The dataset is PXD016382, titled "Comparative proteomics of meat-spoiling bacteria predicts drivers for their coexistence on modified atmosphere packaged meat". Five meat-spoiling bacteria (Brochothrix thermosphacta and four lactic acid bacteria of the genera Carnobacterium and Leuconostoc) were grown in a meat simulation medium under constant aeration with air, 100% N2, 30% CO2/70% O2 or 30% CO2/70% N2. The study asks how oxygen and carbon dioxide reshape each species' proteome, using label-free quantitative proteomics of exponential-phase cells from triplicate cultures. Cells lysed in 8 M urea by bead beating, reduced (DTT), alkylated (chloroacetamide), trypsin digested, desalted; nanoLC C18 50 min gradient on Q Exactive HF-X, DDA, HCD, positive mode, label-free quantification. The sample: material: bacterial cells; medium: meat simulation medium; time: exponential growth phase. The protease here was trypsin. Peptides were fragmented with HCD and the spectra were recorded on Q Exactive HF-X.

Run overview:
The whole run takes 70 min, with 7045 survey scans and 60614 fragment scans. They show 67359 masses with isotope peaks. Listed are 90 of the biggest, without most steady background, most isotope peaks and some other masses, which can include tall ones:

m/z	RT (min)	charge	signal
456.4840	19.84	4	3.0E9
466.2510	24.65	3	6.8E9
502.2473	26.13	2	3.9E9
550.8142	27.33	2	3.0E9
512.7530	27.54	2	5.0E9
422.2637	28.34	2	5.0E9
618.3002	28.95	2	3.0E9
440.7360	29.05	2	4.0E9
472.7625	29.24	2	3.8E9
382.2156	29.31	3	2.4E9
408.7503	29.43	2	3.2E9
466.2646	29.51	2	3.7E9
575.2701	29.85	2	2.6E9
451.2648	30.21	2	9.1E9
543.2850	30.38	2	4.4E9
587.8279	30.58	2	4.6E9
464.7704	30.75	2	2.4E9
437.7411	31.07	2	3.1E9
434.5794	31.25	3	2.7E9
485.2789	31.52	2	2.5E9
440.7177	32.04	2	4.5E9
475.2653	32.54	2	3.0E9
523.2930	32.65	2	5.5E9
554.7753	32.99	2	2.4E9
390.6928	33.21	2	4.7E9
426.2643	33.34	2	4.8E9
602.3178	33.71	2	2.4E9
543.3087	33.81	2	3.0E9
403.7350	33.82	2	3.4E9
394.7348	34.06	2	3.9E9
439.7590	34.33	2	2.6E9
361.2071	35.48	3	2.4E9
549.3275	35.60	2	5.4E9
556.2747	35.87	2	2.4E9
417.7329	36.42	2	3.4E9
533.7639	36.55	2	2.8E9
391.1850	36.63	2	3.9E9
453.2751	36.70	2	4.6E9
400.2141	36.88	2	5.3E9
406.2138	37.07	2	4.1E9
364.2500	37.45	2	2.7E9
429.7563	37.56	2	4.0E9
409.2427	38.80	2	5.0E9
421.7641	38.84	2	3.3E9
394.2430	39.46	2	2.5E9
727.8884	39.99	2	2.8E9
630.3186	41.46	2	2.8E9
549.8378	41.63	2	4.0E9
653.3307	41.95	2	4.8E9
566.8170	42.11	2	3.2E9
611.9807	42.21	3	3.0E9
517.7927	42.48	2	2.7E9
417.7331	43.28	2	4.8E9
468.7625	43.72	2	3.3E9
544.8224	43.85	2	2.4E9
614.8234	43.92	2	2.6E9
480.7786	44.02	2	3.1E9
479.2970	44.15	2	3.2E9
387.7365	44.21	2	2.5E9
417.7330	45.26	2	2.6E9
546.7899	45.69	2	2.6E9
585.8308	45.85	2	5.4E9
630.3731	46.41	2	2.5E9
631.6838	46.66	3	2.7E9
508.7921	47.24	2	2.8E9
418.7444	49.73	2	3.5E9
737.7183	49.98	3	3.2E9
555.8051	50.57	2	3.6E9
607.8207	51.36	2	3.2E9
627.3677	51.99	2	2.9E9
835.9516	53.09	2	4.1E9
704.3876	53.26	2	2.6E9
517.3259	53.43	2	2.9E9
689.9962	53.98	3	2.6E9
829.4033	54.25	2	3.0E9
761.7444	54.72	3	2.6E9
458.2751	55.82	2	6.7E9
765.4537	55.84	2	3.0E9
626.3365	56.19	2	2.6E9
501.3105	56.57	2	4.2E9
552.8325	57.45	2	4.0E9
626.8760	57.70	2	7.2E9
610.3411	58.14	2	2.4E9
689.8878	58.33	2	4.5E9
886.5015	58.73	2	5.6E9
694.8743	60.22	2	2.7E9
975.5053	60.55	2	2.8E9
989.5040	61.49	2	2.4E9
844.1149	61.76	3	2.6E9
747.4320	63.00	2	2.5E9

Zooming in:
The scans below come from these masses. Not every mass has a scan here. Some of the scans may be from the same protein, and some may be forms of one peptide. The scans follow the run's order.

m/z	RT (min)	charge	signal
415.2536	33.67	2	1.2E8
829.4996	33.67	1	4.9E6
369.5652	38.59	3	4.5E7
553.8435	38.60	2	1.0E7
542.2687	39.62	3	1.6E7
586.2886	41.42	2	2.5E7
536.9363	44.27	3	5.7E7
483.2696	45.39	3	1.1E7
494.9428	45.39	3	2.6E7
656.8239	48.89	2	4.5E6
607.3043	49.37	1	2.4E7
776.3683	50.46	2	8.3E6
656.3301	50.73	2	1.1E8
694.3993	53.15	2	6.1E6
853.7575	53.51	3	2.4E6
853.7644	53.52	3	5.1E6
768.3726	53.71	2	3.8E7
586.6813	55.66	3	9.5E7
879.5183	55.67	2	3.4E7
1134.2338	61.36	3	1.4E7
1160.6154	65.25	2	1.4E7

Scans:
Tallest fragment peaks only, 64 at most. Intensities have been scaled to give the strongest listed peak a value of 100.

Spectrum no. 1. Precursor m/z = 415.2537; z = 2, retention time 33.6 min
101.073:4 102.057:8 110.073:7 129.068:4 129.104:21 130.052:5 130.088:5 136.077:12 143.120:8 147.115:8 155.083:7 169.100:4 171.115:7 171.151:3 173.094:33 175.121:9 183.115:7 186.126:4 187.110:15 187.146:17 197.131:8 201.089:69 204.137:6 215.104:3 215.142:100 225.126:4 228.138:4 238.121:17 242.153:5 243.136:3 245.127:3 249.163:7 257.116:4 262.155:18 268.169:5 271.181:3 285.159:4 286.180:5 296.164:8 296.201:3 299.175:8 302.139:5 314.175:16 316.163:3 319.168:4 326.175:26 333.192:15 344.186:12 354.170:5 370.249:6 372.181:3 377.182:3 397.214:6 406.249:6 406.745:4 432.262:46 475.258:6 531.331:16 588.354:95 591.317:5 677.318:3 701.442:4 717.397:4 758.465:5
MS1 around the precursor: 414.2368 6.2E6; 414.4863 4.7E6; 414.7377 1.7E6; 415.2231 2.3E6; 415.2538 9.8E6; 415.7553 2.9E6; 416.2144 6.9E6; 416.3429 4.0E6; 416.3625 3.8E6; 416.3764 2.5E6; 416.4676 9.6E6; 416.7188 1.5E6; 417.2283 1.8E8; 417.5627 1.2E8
Annotation: a2 101.073 | b2 129.068 | y1 175.121 | int(GIG) 228.138 | b3 242.153 | y2-NH3 245.127 | y2 262.155 | a4 271.181 | b4 299.175 | y3-NH3 316.163 | y3 333.192 | precursor-H2O++ 406.249 | precursor-NH3++ 406.745 | y4 432.262 | y5 531.331 | y6 588.354 | y7 701.442 | y8 758.465
Call: AGIGVVASR
Probability correct: 99%
From: Thymidine kinase (tdk, A0ABM9V7D9)

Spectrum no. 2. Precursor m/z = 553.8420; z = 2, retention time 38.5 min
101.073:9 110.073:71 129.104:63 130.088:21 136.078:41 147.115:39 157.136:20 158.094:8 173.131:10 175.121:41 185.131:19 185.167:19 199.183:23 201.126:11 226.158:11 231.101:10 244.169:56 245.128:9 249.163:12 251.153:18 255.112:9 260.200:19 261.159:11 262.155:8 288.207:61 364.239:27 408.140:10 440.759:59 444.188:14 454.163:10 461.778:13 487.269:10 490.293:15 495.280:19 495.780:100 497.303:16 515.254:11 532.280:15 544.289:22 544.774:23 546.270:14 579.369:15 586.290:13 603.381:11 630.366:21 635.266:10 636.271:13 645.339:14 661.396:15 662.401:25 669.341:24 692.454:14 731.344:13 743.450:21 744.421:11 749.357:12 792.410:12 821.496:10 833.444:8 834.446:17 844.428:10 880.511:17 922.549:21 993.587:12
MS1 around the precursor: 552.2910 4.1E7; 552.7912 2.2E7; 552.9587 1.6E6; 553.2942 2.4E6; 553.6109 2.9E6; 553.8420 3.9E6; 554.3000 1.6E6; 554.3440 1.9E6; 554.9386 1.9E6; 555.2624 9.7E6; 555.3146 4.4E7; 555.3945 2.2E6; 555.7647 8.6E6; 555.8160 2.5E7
Annotation: imm(Q) 101.073 | imm(H) 110.073 | y1-H2O 129.104 | y1-NH3 130.088 | y1 147.115 | a2 199.183 | y2 261.159 | b3 364.239 | y8++ 440.759 | y9++ 497.303 | y6 630.366 | b6 662.401 | y7 743.450 | y8 880.511
Call: IIHLGQIANK
Probability correct: 90%
From: Mevalonate kinase (mvk, A0A9Q3SWJ4)

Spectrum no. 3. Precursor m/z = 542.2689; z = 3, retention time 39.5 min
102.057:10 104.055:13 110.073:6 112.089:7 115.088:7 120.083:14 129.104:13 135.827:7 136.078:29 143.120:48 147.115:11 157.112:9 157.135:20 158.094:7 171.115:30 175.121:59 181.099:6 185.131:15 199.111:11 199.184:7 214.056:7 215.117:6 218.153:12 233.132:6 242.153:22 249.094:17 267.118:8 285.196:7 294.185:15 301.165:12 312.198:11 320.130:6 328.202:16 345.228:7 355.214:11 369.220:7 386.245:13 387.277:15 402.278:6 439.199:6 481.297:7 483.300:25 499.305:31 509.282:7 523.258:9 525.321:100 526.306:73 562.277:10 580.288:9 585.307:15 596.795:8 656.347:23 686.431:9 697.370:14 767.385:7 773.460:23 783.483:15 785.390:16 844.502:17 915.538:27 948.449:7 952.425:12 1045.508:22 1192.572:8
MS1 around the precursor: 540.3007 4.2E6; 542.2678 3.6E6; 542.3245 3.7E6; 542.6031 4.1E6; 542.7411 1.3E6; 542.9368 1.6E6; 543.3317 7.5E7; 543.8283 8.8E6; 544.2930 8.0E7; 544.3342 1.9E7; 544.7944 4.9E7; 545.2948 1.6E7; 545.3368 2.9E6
Annotation: imm(E) 102.057 | imm(M) 104.055 | imm(H) 110.073 | imm(F) 120.083 | y1-H2O 129.104 | imm(Y) 136.078 | y1 147.115 | a2 157.135 | b2 185.131 | y2 218.153 | int(ATM(ox)) 320.130 | y3 355.214 | b4-CH4SO 369.220 | int(ATEH) 439.199 | y9++ 523.258 | b5-H2O 562.277 | b5 580.288 | y5 585.307 | y10++ 596.795 | y6 656.347 | y7-H2O 767.385 | y7 785.390 | y8 948.449 | y9 1045.508 | y10 1192.572
Call: IATM(ox)FPYEATEHAK
Probability correct: 99%
From: Thymidine kinase (tdk, A0ABM9V7D9)

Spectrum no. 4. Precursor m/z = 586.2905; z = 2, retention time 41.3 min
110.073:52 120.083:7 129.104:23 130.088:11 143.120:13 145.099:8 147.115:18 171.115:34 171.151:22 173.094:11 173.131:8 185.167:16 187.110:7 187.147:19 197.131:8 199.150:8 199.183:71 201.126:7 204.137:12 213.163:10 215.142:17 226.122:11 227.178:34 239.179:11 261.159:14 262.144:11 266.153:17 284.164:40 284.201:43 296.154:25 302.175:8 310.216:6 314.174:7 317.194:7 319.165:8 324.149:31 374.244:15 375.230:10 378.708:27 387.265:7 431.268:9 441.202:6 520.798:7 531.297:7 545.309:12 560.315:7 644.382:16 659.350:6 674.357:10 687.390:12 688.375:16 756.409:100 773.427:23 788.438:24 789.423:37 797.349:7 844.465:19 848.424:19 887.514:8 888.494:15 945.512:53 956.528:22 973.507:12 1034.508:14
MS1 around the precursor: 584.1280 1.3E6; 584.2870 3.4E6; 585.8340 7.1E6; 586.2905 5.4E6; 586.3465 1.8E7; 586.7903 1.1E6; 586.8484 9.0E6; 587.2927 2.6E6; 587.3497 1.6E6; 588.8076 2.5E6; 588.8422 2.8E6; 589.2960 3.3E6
Annotation: imm(H) 110.073 | imm(F) 120.083 | y1-H2O 129.104 | y1-NH3 130.088 | y1 147.115 | y2 262.144 | a2 296.154 | b2 324.149 | y3 375.230 | b6 797.349 | y7 848.424 | y8 1034.508
Call: HWFNPDLDK
Probability correct: 99%
From: Thymidine kinase (tdk, A0ABM9V7D9)
Apparently also in the isolation window: LLTAEVNGINK, charge 2, m/z 586.35; its peaks: b2 227.178 | y2 261.159 | y3 374.244 | y4 431.268 | y5 545.309 | y6 644.382 | y7 773.427 | y8 844.465 | y9 945.512

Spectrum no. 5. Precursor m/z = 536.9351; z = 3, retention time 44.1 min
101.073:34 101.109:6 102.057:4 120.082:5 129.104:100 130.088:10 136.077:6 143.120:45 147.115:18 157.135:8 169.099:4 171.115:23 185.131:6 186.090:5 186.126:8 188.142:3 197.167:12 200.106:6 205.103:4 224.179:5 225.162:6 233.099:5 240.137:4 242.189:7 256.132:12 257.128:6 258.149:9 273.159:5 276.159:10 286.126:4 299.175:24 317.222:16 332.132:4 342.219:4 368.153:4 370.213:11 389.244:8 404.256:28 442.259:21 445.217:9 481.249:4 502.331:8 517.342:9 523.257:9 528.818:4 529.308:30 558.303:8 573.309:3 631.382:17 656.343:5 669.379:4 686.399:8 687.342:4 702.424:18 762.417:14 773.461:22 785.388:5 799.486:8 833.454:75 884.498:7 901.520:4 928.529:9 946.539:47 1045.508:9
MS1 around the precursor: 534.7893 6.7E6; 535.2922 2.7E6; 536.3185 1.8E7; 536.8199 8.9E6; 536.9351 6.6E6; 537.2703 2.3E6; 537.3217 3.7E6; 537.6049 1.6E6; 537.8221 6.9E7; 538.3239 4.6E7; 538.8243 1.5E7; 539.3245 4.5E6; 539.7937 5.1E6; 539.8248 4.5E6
Relative to scan 3, this peptide measures about 16.00 Da lighter. Shared peaks include that scan's b2, y1, y6, y7, y9 and y9++.
Annotation: imm(K) 101.109 | imm(E) 102.057 | imm(F) 120.082 | y1-H2O 129.104 | y1-NH3 130.088 | imm(Y) 136.077 | y1 147.115 | a2 157.135 | b2 185.131 | y9++ 523.257 | y6 656.343 | y7 785.388 | y9 1045.508
Call: IATMFPYEATEHAK
Probability correct: 90%
From: Thymidine kinase (tdk, A0ABM9V7D9)
Apparently also in the isolation window: KLAMELLEK, charge 2, m/z 537.82; its peaks: b2 242.189 | y2 276.159 | y3 389.244 | y4 502.331 | b5 573.309 | b6 686.399 | y6 762.417 | b7 799.486 | y7 833.454 | b8 928.529 | y8 946.539

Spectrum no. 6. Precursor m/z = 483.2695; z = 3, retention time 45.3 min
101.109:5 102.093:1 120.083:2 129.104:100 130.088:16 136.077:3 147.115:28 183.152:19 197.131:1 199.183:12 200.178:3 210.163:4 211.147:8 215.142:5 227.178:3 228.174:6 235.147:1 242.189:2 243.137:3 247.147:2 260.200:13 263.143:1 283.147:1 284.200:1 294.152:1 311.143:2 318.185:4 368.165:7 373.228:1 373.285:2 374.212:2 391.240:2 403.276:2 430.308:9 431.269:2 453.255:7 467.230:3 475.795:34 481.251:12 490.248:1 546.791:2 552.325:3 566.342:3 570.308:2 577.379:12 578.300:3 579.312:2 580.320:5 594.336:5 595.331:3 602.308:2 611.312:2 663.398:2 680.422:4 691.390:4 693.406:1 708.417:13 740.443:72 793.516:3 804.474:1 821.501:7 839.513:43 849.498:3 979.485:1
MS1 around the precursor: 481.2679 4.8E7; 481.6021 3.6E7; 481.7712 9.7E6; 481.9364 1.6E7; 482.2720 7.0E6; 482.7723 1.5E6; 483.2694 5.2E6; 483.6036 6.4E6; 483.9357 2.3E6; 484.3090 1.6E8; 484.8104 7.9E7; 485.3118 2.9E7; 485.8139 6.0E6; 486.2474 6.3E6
Annotation: imm(K) 101.109 | y1-H2O 129.104 | y1-NH3 130.088 | y1 147.115 | a2 199.183 | b2 227.178 | y2 294.152 | y8++ 490.248 | y9++ 546.791 | y10-CH4SO++ 579.312 | y10-H2O++ 602.308 | y10++ 611.312 | y8 979.485
Call: LIELADKLEEM(ox)K
Probability correct: 90%
From: Thymidine kinase (tdk, A0ABM9V7D9)

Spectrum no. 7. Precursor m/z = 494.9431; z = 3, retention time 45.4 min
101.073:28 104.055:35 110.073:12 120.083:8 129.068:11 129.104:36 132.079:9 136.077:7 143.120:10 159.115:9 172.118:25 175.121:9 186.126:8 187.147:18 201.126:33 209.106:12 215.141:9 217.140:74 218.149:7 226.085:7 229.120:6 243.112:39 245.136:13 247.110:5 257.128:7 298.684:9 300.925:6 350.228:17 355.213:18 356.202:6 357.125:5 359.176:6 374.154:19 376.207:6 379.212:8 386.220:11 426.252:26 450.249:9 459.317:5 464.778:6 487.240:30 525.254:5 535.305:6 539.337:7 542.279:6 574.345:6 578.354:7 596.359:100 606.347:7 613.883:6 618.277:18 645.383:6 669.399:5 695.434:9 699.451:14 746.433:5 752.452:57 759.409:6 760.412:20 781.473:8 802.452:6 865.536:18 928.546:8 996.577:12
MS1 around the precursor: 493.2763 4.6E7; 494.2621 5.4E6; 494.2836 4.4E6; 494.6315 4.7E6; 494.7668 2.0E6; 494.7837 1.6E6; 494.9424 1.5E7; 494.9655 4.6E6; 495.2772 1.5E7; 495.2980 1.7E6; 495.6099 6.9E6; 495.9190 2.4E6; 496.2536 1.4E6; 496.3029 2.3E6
Annotation: imm(Q) 101.073 | imm(M) 104.055 | imm(H) 110.073 | y1-H2O 129.104 | y2-NH3 201.126 | int(AH) 209.106 | a2 217.140 | int(NQ) 243.112 | b2 245.136 | y6++ 298.684 | y3 355.213 | b3 359.176 | int(NQM) 374.154 | int(GIAH) 379.212 | y4 426.252 | b4 487.240 | y5 539.337 | y6 596.359 | b5 618.277 | y7 695.434 | y8 752.452 | y9 865.536 | y10 996.577
Call: MINQMIGVGIAHAK
Probability correct: 99%
From: Mevalonate kinase (mvk, A0A9Q3SWJ4)
Apparently also in the isolation window: GAQALIFGKPIPNR, charge 3, m/z 494.63; its peaks: b2 129.068 | y1 175.121 | b3 257.128 | y3 386.220 | y7 781.473 | y8 928.546

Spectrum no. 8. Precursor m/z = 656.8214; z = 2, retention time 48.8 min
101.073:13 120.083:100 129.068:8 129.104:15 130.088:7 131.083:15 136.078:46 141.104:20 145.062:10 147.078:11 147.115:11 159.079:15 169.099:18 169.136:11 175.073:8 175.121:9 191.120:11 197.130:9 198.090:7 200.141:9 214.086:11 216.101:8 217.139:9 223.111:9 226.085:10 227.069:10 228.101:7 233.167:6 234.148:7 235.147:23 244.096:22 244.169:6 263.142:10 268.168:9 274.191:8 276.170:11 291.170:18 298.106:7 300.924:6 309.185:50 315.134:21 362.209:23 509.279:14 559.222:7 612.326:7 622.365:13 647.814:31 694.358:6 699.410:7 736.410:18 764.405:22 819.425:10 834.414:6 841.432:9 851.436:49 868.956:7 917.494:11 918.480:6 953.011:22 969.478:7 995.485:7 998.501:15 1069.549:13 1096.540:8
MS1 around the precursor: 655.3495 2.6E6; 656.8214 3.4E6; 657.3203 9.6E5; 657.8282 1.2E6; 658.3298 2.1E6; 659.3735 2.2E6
Annotation: a1 101.073 | imm(F) 120.083 | int(AG) 129.068 | y1-H2O 129.104 | y1-NH3 130.088 | int(GS) 145.062 | y1 147.115 | a2 216.101 | b2-H2O 226.085 | b2-NH3 227.069 | y2 234.148 | b2 244.096 | y3 291.170 | b3-NH3 298.106 | b3 315.134 | y4 362.209 | y5 509.279 | b5-H2O 559.222 | y6 622.365 | precursor-H2O++ 647.814 | y7 736.410 | y8-NH3 834.414 | y8 851.436 | y9 998.501 | y10 1069.549
Call: QDAFN(deam)NLFAGSK
Probability correct: 90%
Close rivals: QDAFNN(deam)LFAGSK (prob. 5%)
The peaks do not settle the modification site.
From: Thymidine kinase (tdk, A0ABM9V7D9)

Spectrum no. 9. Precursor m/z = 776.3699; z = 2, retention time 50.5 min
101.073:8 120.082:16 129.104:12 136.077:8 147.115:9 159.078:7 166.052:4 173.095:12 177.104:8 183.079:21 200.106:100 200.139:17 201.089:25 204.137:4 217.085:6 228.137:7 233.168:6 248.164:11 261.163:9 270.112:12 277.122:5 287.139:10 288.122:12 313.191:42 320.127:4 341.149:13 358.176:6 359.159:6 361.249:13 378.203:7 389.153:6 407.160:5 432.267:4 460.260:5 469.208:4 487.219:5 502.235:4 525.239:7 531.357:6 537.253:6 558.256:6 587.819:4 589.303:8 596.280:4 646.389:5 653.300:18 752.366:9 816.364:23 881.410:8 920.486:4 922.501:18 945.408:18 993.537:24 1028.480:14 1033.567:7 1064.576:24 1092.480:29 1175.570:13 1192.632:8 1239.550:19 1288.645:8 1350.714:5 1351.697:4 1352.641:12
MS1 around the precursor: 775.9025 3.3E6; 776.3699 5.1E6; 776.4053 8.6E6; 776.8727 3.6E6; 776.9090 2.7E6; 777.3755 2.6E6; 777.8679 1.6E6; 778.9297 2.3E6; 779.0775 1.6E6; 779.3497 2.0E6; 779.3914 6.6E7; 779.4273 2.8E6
Annotation: imm(Q) 101.073 | imm(F) 120.082 | y1-H2O 129.104 | imm(Y) 136.077 | y1 147.115 | b2-NH3 183.079 | b2 200.106 | y2 204.137 | int(LF-CO) 233.168 | int(LF) 261.163 | int(FE) 277.122 | b3 313.191 | y4 378.203 | a4 432.267 | b4 460.260 | y5 525.239 | y7-CH4SO 589.303 | y6 596.280 | y7 653.300 | y8-CH4SO 752.366 | y8 816.364 | y9-CH4SO 881.410 | y9 945.408 | y10-CH4SO 1028.480 | y10 1092.480 | y11 1239.550 | y12 1352.641
Call: AQLFFEYGAM(ox)SSGK
Probability correct: 99%
From: Thymidine kinase (tdk, A0ABM9V7D9)
Apparently also in the isolation window: AESAQAAFEDAVITK, charge 2, m/z 775.90; its peaks: b2 201.089 | y2 248.164 | b3 288.122 | b4 359.159 | y3 361.249 | b5 487.219 | y5 531.357 | b6 558.256 | y6 646.389 | y8 922.501 | y9 993.537 | y10 1064.576 | y11 1192.632 | y13 1350.714

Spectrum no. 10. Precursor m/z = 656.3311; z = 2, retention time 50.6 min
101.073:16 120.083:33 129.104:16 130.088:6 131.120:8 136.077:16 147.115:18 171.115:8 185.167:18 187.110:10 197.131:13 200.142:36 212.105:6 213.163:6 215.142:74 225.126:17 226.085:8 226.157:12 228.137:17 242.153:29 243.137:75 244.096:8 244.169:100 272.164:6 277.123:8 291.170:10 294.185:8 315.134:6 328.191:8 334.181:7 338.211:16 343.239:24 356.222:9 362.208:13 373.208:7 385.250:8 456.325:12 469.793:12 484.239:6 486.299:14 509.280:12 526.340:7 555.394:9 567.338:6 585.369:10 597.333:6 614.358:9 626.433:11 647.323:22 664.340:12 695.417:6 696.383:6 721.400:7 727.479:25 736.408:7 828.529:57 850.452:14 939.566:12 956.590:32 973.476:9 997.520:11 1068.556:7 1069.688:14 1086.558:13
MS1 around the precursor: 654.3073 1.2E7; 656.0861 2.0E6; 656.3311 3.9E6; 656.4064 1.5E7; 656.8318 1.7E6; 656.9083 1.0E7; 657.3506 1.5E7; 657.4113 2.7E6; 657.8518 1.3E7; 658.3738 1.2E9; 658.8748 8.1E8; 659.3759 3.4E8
Against scan 8, the neutral mass is about 0.98 Da lighter. Shared peaks include that scan's b2, b3, y1, y3, y4, y5 and y7. Shifted by that mass: that scan's y8 to 850.452, y9 to 997.520, y10 to 1068.556.
Annotation: a1 101.073 | imm(F) 120.083 | y1-H2O 129.104 | y1-NH3 130.088 | y1 147.115 | b2-H2O 226.085 | b2 244.096 | y3 291.170 | b3 315.134 | y4 362.208 | y5 509.280 | precursor-H2O++ 647.323 | y7 736.408 | y8 850.452 | y9 997.520 | y10 1068.556
Call: QDAFNNLFAGSK
Probability correct: 99%
From: Thymidine kinase (tdk, A0ABM9V7D9)

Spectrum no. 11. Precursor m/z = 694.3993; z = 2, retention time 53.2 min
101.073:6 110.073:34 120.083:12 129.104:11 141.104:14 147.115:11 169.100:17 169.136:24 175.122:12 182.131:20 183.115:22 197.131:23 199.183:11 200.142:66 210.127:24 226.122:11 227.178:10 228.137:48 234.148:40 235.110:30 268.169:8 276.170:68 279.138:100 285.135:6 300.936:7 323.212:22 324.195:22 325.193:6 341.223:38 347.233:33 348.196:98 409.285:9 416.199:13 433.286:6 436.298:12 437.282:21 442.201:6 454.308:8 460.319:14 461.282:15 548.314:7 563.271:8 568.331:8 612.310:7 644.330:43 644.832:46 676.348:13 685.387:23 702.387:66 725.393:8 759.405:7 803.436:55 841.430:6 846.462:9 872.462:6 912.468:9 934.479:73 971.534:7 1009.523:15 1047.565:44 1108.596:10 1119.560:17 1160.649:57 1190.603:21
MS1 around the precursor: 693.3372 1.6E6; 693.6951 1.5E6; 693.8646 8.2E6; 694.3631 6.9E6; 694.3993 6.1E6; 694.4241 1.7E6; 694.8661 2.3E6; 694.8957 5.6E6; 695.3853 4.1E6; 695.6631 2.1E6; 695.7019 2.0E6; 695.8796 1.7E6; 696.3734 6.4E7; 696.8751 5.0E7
Annotation: a1 101.073 | y1 175.122 | int(LL-CO) 199.183 | a2 200.142 | b2-H2O 210.127 | int(LL) 227.178 | b2 228.137 | y2 276.170 | b3-H2O 323.212 | b3-NH3 324.195 | b3 341.223 | b4-H2O 436.298 | b4-NH3 437.282 | b4 454.308 | precursor-H2O++ 685.387 | y6 702.387 | y7 803.436 | y8 934.479 | y9 1047.565 | y10 1160.649
Call: QVLLMTPITDTR
Probability correct: 90%
From: Thymidine kinase (tdk, A0ABM9V7D9)

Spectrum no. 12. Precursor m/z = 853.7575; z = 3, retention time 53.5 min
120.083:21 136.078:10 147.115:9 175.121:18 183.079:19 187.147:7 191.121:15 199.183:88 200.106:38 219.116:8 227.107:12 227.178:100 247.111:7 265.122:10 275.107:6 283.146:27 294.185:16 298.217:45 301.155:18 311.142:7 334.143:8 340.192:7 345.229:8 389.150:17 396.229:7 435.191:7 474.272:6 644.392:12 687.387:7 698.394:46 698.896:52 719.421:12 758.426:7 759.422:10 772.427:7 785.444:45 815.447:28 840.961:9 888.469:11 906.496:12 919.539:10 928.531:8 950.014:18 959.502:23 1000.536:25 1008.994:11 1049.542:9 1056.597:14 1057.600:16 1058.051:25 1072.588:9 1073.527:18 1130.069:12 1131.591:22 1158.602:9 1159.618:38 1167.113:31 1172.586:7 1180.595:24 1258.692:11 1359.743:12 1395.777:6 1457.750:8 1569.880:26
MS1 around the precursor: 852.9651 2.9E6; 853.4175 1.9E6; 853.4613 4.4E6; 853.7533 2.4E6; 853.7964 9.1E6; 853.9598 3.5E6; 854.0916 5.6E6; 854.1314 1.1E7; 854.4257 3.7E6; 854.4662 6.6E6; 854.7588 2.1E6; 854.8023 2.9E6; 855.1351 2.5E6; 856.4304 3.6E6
Annotation: imm(F) 120.083 | y1 175.121 | b2-NH3 183.079 | b2 200.106 | b3-H2O 283.146 | b3 301.155 | y3 345.229 | b4-H2O 396.229 | y4 474.272 | y6 687.387 | y7 758.426 | y8 815.447 | y9 928.531 | y19++ 1008.994 | y20++ 1073.527 | y21++ 1130.069 | y11 1172.586 | y22++ 1180.595 | y14 1457.750
Call: AQTIESSTFHGDLDELGANVEGLR
Probability correct: 99%
From: Mevalonate kinase (mvk, A0A9Q3SWJ4)

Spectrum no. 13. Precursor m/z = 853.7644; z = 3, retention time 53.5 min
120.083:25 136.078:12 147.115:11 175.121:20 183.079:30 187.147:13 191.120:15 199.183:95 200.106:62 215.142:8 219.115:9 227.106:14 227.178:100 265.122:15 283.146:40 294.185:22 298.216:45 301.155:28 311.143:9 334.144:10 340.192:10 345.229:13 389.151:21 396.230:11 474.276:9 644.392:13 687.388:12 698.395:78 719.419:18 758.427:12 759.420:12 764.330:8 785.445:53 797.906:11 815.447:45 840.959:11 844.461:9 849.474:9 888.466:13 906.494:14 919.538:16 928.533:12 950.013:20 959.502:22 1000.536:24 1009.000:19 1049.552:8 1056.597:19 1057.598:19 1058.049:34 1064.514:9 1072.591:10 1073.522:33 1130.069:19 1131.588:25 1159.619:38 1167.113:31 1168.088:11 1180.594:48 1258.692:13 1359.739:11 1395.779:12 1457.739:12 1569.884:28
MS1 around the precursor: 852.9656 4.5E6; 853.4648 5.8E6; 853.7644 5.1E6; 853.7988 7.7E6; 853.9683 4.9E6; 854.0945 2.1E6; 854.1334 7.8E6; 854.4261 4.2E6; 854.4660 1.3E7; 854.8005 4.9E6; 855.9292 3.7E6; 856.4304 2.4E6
Same precursor as scan 12 and at about the same time. Recurring here: scan 12's y7, y8, y9, y14, y19++, y20++, y21++ and y22++.
Annotation: imm(F) 120.083 | y1 175.121 | b2-NH3 183.079 | b2 200.106 | b3-H2O 283.146 | b3 301.155 | y3 345.229 | b4-H2O 396.230 | y4 474.276 | y6 687.388 | y7 758.427 | y15++ 797.906 | y8 815.447 | y9 928.533 | y19++ 1009.000 | y20-H2O++ 1064.514 | y20++ 1073.522 | y21++ 1130.069 | y22++ 1180.594 | y14 1457.739
Call: AQTIESSTFHGDLDELGANVEGLR
Probability correct: 99%
From: Mevalonate kinase (mvk, A0A9Q3SWJ4)

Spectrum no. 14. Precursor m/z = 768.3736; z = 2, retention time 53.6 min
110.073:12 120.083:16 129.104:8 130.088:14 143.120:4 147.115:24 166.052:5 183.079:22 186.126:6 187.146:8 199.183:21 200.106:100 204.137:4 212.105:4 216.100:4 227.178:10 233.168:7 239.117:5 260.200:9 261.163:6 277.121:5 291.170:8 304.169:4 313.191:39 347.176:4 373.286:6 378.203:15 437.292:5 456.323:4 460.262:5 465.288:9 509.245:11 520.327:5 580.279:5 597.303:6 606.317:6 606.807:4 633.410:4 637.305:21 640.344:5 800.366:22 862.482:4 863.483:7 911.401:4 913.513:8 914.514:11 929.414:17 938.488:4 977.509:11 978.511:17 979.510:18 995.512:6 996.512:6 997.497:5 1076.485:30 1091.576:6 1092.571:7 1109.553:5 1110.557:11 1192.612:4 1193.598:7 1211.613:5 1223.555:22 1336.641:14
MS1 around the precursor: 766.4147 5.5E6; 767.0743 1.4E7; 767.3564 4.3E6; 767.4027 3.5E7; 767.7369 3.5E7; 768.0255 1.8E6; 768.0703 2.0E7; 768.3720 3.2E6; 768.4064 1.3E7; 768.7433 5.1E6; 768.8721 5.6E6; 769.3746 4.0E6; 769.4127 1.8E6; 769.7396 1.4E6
Against scan 9, this peptide measures about 15.99 Da lighter. Recurring here: that scan's b2, b3, b4, y1, y2 and y4. Moved by the same mass: scan 9's y5 to 509.245, y6 to 580.279, y7 to 637.305, y8 to 800.366, y9 to 929.414.
Annotation: imm(F) 120.083 | y1-H2O 129.104 | y1-NH3 130.088 | y1 147.115 | b2-NH3 183.079 | y2-H2O 186.126 | b2 200.106 | y2 204.137 | int(LF-CO) 233.168 | int(LF) 261.163 | int(FE) 277.121 | y3 291.170 | b3 313.191 | y4 378.203 | b4 460.262 | y5 509.245 | y6 580.279 | y7 637.305 | y8 800.366 | y9-H2O 911.401 | y9 929.414 | y10 1076.485 | y11 1223.555 | y12 1336.641
Call: AQLFFEYGAMSSGK
Probability correct: 99%
From: Thymidine kinase (tdk, A0ABM9V7D9)
Apparently also in the isolation window: IITHPNFNGNTLDNDIM(ox)LIK, charge 3, m/z 767.07; its peaks: b2 227.178 | y2 260.200 | y3 373.286 | b4 465.288 | y4 520.327 | y5 633.410 | y7 862.482 | y8 977.509

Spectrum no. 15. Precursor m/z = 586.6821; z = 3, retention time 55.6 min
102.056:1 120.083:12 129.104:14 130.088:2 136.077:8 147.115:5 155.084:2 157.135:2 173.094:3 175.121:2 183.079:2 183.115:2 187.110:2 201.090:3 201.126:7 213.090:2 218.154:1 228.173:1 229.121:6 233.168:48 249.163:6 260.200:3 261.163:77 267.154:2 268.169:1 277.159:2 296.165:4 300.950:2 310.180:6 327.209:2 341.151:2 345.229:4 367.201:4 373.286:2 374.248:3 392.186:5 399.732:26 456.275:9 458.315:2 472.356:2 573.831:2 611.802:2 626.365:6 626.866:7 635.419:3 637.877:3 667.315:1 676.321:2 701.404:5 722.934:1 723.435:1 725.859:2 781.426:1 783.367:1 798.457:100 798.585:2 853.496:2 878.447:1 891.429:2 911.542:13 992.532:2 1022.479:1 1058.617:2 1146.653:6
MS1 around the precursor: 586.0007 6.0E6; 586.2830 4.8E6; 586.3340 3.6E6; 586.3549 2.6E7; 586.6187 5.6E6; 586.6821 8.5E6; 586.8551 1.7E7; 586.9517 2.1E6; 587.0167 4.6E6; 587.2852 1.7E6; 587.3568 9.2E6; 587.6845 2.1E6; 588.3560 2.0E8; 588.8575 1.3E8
Annotation: a1 102.056 | y1-H2O 129.104 | y1-NH3 130.088 | imm(Y) 136.077 | y1 147.115 | a2 173.094 | b2-H2O 183.079 | b2 201.090 | y2 260.200 | b3-H2O 296.165 | b4-H2O 367.201 | y3 373.286 | y4 472.356 | y10++ 573.831 | y5 635.419 | y11++ 637.877 | y13++ 722.934 | y13++ M+1 723.435 | y10 1146.653
Call: EALAVKPADDLYVLIK
Probability correct: 90%
From: Thymidine kinase (tdk, A0ABM9V7D9)
Apparently also in the isolation window: LFIPDQIGLR, charge 2, m/z 586.35; its peaks: y1 175.121 | b2 261.163 | y3 345.229 | b3 374.248 | y4 458.315 | y6 701.404 | y7 798.457 | y8 911.542 | y9 1058.617

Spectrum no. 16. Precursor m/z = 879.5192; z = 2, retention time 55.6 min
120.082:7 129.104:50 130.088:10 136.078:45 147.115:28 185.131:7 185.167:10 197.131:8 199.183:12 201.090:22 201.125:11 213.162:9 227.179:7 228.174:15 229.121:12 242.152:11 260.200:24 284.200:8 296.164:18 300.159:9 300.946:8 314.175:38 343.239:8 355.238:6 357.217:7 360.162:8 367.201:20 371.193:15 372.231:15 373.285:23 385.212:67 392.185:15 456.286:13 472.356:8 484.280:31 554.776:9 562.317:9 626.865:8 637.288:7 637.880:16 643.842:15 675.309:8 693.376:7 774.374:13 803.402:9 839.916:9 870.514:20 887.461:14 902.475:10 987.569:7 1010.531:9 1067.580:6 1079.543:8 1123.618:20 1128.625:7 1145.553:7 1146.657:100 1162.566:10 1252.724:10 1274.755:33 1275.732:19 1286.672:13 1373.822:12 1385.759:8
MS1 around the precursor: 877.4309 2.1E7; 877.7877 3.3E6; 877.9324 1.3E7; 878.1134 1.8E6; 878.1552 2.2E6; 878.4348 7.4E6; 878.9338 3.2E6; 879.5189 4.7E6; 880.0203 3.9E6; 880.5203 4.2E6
The same neutral mass as scan 15, in a different charge state and at about the same time. The peaks in common include that scan's b2, y1, y2, y3, y4, y10 and y11++.
Annotation: y1-H2O 129.104 | y1-NH3 130.088 | imm(Y) 136.078 | y1 147.115 | int(AL) 185.131 | int(VL-CO) 185.167 | int(LI-CO) 199.183 | b2 201.090 | int(DL-CO) 201.125 | int(VL) 213.162 | int(LI) 227.179 | int(VK) 228.174 | int(DL) 229.121 | y2 260.200 | int(LAV) 284.200 | b3-H2O 296.164 | b3 314.175 | int(ALAV) 355.238 | a4 357.217 | b4-H2O 367.201 | y3 373.285 | b4 385.212 | int(DLY) 392.185 | a5 456.286 | y4 472.356 | b5 484.280 | b11++ 562.317 | y11++ 637.880 | b12++ 643.842 | int(PADDLY) 675.309 | b13++ 693.376 | precursor-H2O++ 870.514 | b10 1010.531 | b11 1123.618 | y10 1146.657 | y11 1274.755 | b12 1286.672 | y12 1373.822 | b13 1385.759
Call: EALAVKPADDLYVLIK
Probability correct: 99%
From: Thymidine kinase (tdk, A0ABM9V7D9)

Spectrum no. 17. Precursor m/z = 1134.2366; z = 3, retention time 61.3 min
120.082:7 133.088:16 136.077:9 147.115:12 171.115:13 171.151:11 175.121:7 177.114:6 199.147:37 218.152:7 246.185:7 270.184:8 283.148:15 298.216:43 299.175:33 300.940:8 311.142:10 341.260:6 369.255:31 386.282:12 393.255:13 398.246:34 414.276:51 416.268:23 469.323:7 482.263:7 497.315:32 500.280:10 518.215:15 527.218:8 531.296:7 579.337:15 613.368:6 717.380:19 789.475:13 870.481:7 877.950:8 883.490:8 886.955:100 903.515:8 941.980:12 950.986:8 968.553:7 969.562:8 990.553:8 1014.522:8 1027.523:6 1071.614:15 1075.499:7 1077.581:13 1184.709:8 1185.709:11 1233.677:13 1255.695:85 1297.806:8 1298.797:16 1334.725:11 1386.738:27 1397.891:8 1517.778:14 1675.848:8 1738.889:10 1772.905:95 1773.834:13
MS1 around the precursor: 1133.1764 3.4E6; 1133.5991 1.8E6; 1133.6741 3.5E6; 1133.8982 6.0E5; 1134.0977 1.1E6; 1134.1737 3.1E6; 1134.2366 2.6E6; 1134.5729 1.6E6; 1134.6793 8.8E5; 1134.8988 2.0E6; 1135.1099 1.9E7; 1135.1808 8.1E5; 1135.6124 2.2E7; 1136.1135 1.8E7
Annotation: imm(F) 120.082 | imm(Y) 136.077 | y1 147.115 | y2 246.185 | a2 283.148 | b2 311.142 | y3 393.255 | b4 527.218 | y4 579.337 | y6 789.475 | y7 903.515 | y8 990.553 | y9 1077.581 | y11 1233.677 | y12 1334.725
Call: YFTDIEETISHGSASGLDAATVGSSNPIWFVK at M+1
Probability correct: 90%
From: Mevalonate kinase (mvk, A0A9Q3SWJ4)

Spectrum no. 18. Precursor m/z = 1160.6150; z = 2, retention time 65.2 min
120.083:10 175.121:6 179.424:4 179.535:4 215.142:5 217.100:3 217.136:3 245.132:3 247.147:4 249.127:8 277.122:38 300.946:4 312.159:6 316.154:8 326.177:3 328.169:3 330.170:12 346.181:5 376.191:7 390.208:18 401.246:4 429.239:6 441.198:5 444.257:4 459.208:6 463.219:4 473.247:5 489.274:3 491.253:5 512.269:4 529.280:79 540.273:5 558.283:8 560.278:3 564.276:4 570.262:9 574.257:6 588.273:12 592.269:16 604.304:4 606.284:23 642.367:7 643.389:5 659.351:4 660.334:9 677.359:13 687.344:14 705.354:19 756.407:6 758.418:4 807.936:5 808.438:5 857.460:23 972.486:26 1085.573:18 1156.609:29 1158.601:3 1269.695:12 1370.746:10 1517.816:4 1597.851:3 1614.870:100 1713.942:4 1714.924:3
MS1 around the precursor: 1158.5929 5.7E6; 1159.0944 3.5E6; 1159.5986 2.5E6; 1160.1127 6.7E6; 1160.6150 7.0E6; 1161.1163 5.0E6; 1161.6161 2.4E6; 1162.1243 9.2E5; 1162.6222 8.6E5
Annotation: imm(F) 120.083 | y1 175.121 | int(LT) 215.142 | int(PF-CO) 217.136 | int(PF) 245.132 | a2 249.127 | b2 277.122 | int(DVP) 312.159 | int(TDV) 316.154 | int(PFT-H2O) 328.169 | int(LTD) 330.170 | int(PFT) 346.181 | b3 390.208 | int(LTDV) 429.239 | b4-H2O 473.247 | b4 491.253 | y4 529.280 | b5-H2O 588.273 | b5 606.284 | y5 642.367 | int(PFTLAI) 643.389 | y12-NH3++ 677.359 | b6-H2O 687.344 | b6 705.354 | y6 756.407 | y14++ 807.936 | y14++ M+1 808.438 | y7 857.460 | y8 972.486 | y9 1085.573 | y10 1156.609 | y11 1269.695 | y12 1370.746 | y13 1517.816 | y14-NH3 1597.851 | y14 1614.870 | y15 1713.942
Call: FELTDVPFTLAIDTNIPQER at M+1
Probability correct: 99%
From: Mevalonate kinase (mvk, A0A9Q3SWJ4)

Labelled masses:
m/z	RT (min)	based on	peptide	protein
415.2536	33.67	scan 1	AGIGVVASR	tdk
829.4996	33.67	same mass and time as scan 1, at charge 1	AGIGVVASR	tdk
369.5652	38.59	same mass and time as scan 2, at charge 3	IIHLGQIANK	mvk
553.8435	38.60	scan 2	IIHLGQIANK	mvk
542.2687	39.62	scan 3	IATM(ox)FPYEATEHAK	tdk
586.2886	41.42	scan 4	HWFNPDLDK	tdk
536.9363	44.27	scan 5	IATMFPYEATEHAK	tdk
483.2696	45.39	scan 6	LIELADKLEEM(ox)K	tdk
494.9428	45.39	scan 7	MINQMIGVGIAHAK	mvk
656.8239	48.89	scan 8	QDAFN(deam)NLFAGSK (site uncertain)	tdk
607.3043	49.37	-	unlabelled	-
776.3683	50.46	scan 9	AQLFFEYGAM(ox)SSGK	tdk
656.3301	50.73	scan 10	QDAFNNLFAGSK	tdk
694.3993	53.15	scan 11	QVLLMTPITDTR	tdk
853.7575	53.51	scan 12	AQTIESSTFHGDLDELGANVEGLR	mvk
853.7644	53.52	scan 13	AQTIESSTFHGDLDELGANVEGLR	mvk
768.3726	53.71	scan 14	AQLFFEYGAMSSGK	tdk
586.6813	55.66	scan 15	EALAVKPADDLYVLIK	tdk
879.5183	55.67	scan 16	EALAVKPADDLYVLIK	tdk
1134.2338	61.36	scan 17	YFTDIEETISHGSASGLDAATVGSSNPIWFVK at M+1	mvk
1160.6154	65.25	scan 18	FELTDVPFTLAIDTNIPQER at M+1	mvk

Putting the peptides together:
- Scans 1, 3, 4, 5, 6, 8, 9, 10, 11, 14, 15 and 16: 8 peptides of Thymidine kinase (tdk, A0ABM9V7D9). These scans cover residues 21-34, 51-71, 77-92, 136-147, 149-160 and 203-225 of its 225 residues.
- Scans 2, 7, 12, 13, 17 and 18: 5 peptides of Mevalonate kinase (mvk, A0A9Q3SWJ4). These scans cover residues 1-14, 49-72, 82-101, 132-163 and 211-220 of its 310 residues.